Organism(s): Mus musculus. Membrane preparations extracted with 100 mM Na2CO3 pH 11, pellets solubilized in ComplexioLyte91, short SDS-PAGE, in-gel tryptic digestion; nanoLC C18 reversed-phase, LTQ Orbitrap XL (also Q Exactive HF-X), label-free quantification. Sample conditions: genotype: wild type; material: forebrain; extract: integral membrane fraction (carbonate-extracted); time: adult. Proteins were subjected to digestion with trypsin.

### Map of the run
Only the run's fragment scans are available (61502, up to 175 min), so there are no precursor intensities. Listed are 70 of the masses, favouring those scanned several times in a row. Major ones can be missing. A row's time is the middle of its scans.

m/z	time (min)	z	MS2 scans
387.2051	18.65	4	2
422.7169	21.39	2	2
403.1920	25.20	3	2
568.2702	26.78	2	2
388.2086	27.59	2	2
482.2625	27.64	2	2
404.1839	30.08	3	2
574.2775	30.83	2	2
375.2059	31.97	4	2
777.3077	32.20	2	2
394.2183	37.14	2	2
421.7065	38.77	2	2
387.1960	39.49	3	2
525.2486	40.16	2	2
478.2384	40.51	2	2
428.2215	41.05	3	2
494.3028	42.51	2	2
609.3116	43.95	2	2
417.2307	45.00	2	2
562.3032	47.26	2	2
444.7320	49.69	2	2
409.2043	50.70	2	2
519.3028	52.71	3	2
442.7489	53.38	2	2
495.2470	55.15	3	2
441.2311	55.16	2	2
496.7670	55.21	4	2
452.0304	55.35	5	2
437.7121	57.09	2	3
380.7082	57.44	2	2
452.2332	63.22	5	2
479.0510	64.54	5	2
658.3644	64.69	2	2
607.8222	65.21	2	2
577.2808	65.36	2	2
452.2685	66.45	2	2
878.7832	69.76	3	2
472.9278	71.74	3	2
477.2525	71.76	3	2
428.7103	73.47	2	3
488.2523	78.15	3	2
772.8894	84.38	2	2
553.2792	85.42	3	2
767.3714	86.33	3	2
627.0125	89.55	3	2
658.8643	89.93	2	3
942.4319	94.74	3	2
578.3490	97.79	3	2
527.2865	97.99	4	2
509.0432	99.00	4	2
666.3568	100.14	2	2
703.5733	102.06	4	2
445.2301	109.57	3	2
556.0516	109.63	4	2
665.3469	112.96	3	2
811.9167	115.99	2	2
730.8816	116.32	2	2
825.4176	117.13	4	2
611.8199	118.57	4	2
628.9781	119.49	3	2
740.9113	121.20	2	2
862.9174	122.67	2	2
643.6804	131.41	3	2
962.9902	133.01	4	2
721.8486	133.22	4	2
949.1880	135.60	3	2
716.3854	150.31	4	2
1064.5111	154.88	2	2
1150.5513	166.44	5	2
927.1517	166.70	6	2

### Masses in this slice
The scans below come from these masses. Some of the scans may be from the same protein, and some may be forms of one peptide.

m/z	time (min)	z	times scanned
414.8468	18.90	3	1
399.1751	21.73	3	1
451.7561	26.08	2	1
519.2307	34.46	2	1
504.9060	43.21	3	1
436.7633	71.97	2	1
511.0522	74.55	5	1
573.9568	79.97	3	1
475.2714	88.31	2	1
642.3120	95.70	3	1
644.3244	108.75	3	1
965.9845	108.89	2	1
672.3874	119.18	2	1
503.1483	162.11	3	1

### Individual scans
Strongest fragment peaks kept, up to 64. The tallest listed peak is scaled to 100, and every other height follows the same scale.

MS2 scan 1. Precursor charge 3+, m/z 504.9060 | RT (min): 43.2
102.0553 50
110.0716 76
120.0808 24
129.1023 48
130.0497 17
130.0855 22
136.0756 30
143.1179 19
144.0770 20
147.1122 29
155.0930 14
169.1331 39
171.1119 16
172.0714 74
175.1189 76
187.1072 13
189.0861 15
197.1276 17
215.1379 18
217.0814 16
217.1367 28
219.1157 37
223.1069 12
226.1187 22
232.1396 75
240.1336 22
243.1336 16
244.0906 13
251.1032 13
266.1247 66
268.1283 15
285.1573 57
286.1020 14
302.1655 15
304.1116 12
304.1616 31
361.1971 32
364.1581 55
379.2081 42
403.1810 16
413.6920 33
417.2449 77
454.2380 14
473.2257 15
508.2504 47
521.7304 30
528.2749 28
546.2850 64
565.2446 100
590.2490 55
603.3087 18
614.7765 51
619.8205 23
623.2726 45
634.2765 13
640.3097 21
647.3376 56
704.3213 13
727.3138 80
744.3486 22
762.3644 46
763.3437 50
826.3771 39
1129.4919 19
What each peak is: 565.24 is y10++, 727.31 is y6, 175.12 is y1, 110.07 is immonium H, 232.14 is y2, 172.07 is b2, 285.16 is b3, 364.16 is y6++, 590.25 is y5, 614.78 is y11++, 102.06 is immonium E, 826.38 is y7, 413.69 is y7++, 521.73 is y9++, 144.08 is a2, 1129.49 is y10, 403.18 is int. VSSE, 268.13 is b3-NH3, 286.10 is int. SSE-H2O, 304.11 is int. SSE
Top hit: NGLVSSEVHNEDGR
Confidence: 0.99
Protein: Transmembrane protein 106B (Tmem106b, Q80X71)

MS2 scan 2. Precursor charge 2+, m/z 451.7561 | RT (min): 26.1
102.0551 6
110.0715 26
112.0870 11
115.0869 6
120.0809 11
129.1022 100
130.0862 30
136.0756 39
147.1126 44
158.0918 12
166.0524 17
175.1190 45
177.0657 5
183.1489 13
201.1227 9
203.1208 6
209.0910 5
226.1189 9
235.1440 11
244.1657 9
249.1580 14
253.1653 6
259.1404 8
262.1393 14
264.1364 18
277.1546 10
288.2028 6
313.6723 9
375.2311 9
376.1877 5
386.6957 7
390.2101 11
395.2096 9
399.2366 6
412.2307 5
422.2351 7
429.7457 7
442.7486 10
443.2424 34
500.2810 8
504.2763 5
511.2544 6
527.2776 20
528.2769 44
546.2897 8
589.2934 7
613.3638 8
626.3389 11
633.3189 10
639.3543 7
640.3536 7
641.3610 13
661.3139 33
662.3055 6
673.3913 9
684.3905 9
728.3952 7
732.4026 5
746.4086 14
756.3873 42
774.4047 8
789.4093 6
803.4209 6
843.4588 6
What each peak is: 175.12 is y1, 528.28 is b4, 443.24 is precursor-NH3++, 746.41 is y6, 158.09 is y1-NH3, 112.09 is immonium R-NH3, 633.32 is y5, 442.75 is precursor-H2O++, 375.23 is y3, 500.28 is a4, 259.14 is y2-NH3, 728.40 is b6, 511.25 is b4-NH3, 102.06 is immonium E, 253.17 is b2-NH3, 399.24 is b3, 504.28 is y4
Top hit: RLEEVTR
Confidence: 0.75

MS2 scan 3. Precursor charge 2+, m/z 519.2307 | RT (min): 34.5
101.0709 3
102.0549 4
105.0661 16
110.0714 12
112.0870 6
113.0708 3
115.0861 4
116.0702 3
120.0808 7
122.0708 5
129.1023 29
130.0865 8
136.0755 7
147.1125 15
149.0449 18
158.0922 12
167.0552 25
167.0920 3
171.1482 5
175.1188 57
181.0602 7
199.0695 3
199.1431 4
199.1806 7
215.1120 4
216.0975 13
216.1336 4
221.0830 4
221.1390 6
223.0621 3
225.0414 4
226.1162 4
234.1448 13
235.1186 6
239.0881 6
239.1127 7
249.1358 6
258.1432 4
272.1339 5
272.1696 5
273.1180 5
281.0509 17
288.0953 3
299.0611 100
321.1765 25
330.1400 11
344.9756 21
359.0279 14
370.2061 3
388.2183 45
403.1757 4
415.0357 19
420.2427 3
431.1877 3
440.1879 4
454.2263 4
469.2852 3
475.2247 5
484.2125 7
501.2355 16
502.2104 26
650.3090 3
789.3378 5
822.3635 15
What each peak is: 388.22 is y4, 129.10 is y1-H2O, 147.11 is y1, 822.36 is y8, 216.10 is b2, 234.14 is y2, 130.09 is y1-NH3, 120.08 is immonium F, 273.12 is b3, 216.13 is y2-H2O, 403.18 is y8-NH3++, 101.07 is immonium Q, 650.31 is y6, 199.07 is b2-NH3, 370.21 is y4-H2O
Top hit: SQGDFDPGSK
Confidence: 0.99
Protein: Angiotensin-converting enzyme (Ace, P09470)

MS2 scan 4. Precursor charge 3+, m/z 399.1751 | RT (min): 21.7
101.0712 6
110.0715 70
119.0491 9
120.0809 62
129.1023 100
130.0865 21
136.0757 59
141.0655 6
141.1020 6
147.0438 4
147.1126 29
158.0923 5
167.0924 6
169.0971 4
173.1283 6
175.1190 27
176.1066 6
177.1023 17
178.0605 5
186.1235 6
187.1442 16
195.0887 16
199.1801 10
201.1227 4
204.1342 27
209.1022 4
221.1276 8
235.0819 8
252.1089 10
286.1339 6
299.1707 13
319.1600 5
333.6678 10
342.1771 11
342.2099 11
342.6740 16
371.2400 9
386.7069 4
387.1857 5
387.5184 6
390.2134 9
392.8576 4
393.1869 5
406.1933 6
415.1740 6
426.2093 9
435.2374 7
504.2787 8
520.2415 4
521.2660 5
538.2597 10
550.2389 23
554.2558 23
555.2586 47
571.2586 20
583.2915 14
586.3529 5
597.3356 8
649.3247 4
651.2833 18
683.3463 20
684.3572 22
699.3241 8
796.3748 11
What each peak is: 129.10 is y1-H2O, 110.07 is immonium H, 120.08 is immonium F, 136.08 is immonium Y, 147.11 is y1, 204.13 is y2, 130.09 is y1-NH3, 195.09 is y4-NH3++, 252.11 is y5-NH3++, 406.19 is y4, 186.12 is y2-H2O, 415.17 is b3, 319.16 is y3, 520.24 is y5
Top hit: YNHFNNSDGK
Confidence: 0.99
Protein: Isoform 2 of Major facilitator superfamily domain-containing protein 6 (Mfsd6, Q8CBH5-2) (or a close relative)

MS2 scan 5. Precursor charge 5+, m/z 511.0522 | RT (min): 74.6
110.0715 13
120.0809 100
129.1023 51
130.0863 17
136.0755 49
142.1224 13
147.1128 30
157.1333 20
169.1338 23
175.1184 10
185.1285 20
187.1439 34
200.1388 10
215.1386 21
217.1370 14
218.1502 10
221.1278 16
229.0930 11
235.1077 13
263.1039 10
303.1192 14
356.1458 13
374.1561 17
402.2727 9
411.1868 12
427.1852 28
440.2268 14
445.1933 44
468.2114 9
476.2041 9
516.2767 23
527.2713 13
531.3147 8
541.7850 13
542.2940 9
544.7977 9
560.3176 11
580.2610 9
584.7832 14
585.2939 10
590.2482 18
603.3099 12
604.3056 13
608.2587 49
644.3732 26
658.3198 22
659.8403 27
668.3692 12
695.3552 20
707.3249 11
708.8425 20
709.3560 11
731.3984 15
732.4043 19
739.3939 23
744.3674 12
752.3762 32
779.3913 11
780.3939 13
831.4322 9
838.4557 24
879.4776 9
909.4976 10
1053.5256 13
What each peak is: 129.10 is y1-H2O, 136.08 is immonium Y, 608.26 is b5, 445.19 is b4, 752.38 is y13++, 147.11 is y1, 427.19 is b4-H2O, 659.84 is y11++, 695.36 is y12++, 590.25 is b5-H2O, 374.16 is b3, 130.09 is y1-NH3, 303.12 is b2, 440.23 is y11+++, 356.15 is b3-H2O, 110.07 is immonium H, 668.37 is y6, 411.19 is b7++, 707.32 is b6, 200.14 is y2-H2O, 218.15 is y2, 831.43 is y7, 468.21 is b8++, 544.80 is y9++, 402.27 is y4, 580.26 is a5, 531.31 is y5
Top hit: [Formyl]-HHAAYVNNLNATEEKYHEALAK
Confidence: 0.85
Protein: Superoxide dismutase [Mn], mitochondrial (Sod2, P09671)

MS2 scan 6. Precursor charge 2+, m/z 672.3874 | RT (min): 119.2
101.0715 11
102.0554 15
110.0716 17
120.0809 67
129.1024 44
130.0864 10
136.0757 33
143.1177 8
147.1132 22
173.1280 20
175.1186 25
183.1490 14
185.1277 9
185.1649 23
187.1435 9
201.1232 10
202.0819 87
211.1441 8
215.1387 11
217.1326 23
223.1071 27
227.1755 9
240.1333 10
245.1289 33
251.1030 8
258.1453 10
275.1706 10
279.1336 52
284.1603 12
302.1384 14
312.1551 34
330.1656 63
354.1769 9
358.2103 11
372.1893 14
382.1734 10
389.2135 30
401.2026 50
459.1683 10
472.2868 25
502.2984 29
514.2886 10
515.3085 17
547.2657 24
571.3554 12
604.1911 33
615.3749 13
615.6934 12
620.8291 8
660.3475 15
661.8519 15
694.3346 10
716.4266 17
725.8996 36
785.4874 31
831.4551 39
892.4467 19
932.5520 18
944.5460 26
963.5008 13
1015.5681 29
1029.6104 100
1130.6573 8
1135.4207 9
What each peak is: -
Top hit: no peptide assigned

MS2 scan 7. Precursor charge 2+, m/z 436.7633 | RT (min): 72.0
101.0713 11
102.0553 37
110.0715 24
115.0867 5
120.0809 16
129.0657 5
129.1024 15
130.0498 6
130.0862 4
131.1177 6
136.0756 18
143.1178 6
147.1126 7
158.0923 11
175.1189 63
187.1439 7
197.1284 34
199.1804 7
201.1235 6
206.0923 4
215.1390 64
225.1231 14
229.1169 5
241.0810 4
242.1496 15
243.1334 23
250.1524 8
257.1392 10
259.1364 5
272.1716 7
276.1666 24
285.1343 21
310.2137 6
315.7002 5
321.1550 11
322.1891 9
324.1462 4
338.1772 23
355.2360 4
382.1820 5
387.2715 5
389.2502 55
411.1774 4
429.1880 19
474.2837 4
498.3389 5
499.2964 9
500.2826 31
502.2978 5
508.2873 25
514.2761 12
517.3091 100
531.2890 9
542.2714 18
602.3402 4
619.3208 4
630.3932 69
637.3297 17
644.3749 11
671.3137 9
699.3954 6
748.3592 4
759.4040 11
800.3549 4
What each peak is: 517.31 is y4, 630.39 is y5, 215.14 is a2, 175.12 is y1, 389.25 is y3, 102.06 is a1, 500.28 is y4-NH3, 276.17 is y2, 243.13 is b2, 242.15 is int. IQ, 225.12 is b2-H2O, 101.07 is immonium Q, 158.09 is y1-NH3, 499.30 is y4-H2O, 250.15 is y4-H2O++, 315.70 is y5++, 355.24 is int. LIQ
Top hit: ELIQLTR
Confidence: 0.45
Alternatives: EILQLTR, probability 0.45
Mass alone cannot separate the I and L versions.
Protein: Isoform 2 of Major facilitator superfamily domain-containing protein 6 (Mfsd6, Q8CBH5-2) (or a close relative)

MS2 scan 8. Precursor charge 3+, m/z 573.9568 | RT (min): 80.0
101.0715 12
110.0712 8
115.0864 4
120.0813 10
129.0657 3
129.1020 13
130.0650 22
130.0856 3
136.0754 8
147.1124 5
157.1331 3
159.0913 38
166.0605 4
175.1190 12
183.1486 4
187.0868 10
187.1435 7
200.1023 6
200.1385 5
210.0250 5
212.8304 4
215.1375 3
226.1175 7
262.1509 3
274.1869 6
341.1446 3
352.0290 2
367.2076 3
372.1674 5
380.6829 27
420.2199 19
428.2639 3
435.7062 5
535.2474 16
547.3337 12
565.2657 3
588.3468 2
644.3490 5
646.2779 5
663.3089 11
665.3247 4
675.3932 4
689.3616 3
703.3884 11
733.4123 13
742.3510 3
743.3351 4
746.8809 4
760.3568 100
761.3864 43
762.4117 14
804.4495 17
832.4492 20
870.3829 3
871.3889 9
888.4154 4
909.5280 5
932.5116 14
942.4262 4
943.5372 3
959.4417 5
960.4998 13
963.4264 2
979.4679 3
What each peak is: 760.36 is y7, 159.09 is immonium W, 380.68 is y7++, 832.45 is b7, 420.22 is y4, 804.45 is a7, 535.25 is y5, 932.51 is a8, 960.50 is b8, 101.07 is immonium Q, 175.12 is y1, 663.31 is y6, 120.08 is immonium F, 871.39 is y8-NH3, 226.12 is int. QP, 200.10 is int. AQ, 435.71 is y8-H2O++, 372.17 is y7-NH3++, 646.28 is y6-NH3, 888.42 is y8, 942.43 is y9-NH3, 743.34 is y7-NH3, 742.35 is y7-H2O, 341.14 is int. PQD, 428.26 is b4, 262.15 is y2
Top hit: RLASFWAQPQDASSR
Confidence: 0.99
Protein: Acylglycerol kinase, mitochondrial (Agk, Q9ESW4)

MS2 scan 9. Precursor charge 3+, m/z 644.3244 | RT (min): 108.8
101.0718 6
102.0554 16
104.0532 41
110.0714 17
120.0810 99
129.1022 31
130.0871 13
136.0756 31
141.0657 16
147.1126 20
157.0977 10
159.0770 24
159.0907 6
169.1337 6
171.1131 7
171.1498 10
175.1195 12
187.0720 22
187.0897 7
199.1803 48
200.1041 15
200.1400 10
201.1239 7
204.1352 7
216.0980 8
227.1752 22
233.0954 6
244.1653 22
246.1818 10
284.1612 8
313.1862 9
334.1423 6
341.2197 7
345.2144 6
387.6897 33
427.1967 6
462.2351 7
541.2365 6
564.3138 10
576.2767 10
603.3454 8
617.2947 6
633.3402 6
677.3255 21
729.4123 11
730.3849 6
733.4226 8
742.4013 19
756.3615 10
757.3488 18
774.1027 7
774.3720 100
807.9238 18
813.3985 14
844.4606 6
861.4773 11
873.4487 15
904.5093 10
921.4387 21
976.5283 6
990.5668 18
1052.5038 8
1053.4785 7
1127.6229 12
What each peak is: 774.37 is y7, 120.08 is immonium F, 199.18 is a2, 104.05 is immonium M, 387.69 is y7++, 136.08 is immonium Y, 129.10 is y1-H2O, 227.18 is b2, 921.44 is y8, 677.33 is y6, 147.11 is y1, 757.35 is y7-NH3, 130.09 is y1-NH3, 861.48 is b8-H2O, 756.36 is y7-H2O, 576.28 is y5, 216.10 is int. TN, 201.12 is int. SL, 462.24 is y4, 541.24 is int. PTNNN, 233.10 is int. TM, 427.20 is int. PTNN
Top hit: LIYSTSLTMFPTNNNSK
Confidence: 0.99
Protein: NADH-ubiquinone oxidoreductase chain 2 (mt-Nd2, P03893)

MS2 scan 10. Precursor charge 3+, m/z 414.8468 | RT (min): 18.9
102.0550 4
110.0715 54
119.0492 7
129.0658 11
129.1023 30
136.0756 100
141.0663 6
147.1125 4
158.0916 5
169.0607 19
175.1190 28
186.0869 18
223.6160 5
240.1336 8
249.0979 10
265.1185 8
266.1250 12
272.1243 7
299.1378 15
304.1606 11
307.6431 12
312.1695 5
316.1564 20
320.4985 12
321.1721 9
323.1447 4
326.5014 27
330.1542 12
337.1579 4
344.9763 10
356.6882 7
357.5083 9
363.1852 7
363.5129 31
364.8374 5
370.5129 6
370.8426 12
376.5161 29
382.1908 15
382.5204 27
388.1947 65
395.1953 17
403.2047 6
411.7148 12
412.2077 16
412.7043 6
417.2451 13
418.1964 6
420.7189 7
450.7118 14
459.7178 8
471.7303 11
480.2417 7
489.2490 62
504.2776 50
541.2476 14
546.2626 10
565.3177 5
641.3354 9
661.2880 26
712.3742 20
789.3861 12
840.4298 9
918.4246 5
What each peak is: -
Top hit: no peptide assigned

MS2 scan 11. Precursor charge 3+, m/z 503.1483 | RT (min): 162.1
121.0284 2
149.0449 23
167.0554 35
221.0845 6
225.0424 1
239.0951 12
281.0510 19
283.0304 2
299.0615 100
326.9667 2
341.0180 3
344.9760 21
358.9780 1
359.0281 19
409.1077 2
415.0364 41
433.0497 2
What each peak is: -
Top hit: none found

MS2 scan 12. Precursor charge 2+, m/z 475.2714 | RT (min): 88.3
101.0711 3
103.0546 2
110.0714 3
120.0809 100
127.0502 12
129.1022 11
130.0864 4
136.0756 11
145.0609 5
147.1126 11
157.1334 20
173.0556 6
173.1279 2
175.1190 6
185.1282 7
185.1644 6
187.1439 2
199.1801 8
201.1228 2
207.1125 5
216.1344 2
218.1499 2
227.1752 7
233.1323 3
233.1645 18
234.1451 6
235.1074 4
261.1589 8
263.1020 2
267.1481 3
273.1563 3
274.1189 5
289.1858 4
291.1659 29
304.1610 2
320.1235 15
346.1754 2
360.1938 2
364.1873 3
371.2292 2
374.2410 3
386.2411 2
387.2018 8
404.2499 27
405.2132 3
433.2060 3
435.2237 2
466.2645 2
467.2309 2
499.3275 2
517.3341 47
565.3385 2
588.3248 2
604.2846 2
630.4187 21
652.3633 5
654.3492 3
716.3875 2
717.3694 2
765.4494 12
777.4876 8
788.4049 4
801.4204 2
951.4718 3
What each peak is: 120.08 is immonium F, 517.33 is y5, 291.17 is y3, 404.25 is y4, 630.42 is y6, 233.16 is int. FI-CO, 320.12 is b3, 147.11 is y1, 129.10 is y1-H2O, 777.49 is y7, 261.16 is int. FI, 199.18 is int. II-CO, 227.18 is int. II, 234.15 is y2, 173.06 is b2, 145.06 is a2, 235.11 is int. DF-CO, 130.09 is y1-NH3, 374.24 is int. FII, 433.21 is b4, 273.16 is y3-H2O, 405.21 is a4, 216.13 is y2-H2O, 371.23 is int. IIGS, 263.10 is int. DF, 466.26 is precursor-H2O++, 386.24 is y4-H2O, 499.33 is y5-H2O
Top hit: GDFIIIGSK
Confidence: 0.99
Protein: Acylglycerol kinase, mitochondrial (Agk, Q9ESW4)

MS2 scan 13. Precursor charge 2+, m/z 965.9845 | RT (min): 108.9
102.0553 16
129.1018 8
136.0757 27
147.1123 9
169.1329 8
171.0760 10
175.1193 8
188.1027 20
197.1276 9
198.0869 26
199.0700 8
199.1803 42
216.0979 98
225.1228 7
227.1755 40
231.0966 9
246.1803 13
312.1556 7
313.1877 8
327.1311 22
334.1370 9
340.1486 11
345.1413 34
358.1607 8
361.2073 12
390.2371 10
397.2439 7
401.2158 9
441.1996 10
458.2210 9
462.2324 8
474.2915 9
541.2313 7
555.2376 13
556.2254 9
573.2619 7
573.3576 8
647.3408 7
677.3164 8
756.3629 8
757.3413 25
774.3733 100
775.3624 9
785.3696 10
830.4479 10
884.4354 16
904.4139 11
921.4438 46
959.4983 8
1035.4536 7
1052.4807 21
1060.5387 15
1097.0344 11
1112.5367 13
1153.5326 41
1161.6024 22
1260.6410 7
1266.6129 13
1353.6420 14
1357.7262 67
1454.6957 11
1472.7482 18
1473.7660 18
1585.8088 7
The same neutral mass as scan 9, at another charge and at about the same time. Recurring here: scan 9's b2, y1, y4, y6, y7 and y8.
What each peak is: 774.37 is y7, 216.10 is int. TN, 921.44 is y8, 199.18 is a2, 1153.53 is y10, 227.18 is b2, 136.08 is immonium Y, 198.09 is int. TN-H2O, 757.34 is y7-NH3, 1052.48 is y9, 188.10 is int. TN-CO, 1353.64 is y12, 1266.61 is y11, 904.41 is y8-NH3, 1454.70 is y13, 390.24 is b3, 147.11 is y1, 756.36 is y7-H2O, 462.23 is y4, 677.32 is y6, 129.10 is y1-H2O, 647.34 is b6-H2O, 1035.45 is y9-NH3
Top hit: LIYSTSLTMFPTNNNSK
Confidence: 0.99
Protein: NADH-ubiquinone oxidoreductase chain 2 (mt-Nd2, P03893)

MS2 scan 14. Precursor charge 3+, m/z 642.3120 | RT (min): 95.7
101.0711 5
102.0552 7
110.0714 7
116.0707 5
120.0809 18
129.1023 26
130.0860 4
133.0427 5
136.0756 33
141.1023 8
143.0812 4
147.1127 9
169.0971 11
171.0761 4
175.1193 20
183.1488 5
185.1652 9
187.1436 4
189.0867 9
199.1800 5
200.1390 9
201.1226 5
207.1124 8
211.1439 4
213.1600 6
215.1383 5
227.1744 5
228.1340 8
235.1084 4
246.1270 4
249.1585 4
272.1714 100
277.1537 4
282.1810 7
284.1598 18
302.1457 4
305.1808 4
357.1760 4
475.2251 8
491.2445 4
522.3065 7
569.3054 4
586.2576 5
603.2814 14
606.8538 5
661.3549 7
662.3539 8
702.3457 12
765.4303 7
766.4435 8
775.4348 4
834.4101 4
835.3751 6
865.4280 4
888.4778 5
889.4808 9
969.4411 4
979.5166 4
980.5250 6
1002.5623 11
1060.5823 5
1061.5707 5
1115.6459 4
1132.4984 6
What each peak is: -
Top hit: unassigned

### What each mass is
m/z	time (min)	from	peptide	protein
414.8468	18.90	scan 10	unknown	-
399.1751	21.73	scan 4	YNHFNNSDGK	Mfsd6 (or a close relative)
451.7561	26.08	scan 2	RLEEVTR (uncertain)	-
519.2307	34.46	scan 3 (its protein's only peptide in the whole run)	SQGDFDPGSK	Ace (rests on one peptide)
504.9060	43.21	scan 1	NGLVSSEVHNEDGR	Tmem106b
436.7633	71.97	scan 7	ELIQLTR (I or L uncertain)	Mfsd6 (or a close relative)
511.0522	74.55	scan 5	[Formyl]-HHAAYVNNLNATEEKYHEALAK	Sod2
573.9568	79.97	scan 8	RLASFWAQPQDASSR	Agk
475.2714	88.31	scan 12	GDFIIIGSK	Agk
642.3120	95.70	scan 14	unknown	-
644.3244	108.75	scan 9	LIYSTSLTMFPTNNNSK	mt-Nd2
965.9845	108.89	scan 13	LIYSTSLTMFPTNNNSK	mt-Nd2
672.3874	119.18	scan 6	unknown	-
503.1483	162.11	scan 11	unknown	-

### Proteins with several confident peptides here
- Scans 4 and 7: 2 peptides of Isoform 2 of Major facilitator superfamily domain-containing protein 6 (Mfsd6, Q8CBH5-2). These scans cover residues 396-405 and 710-716 of its 774 residues. Each could also come from a close relative.
- Scans 8 and 12: 2 peptides of Acylglycerol kinase, mitochondrial (Agk, Q9ESW4). These scans cover residues 281-295 and 342-350 of its 421 residues.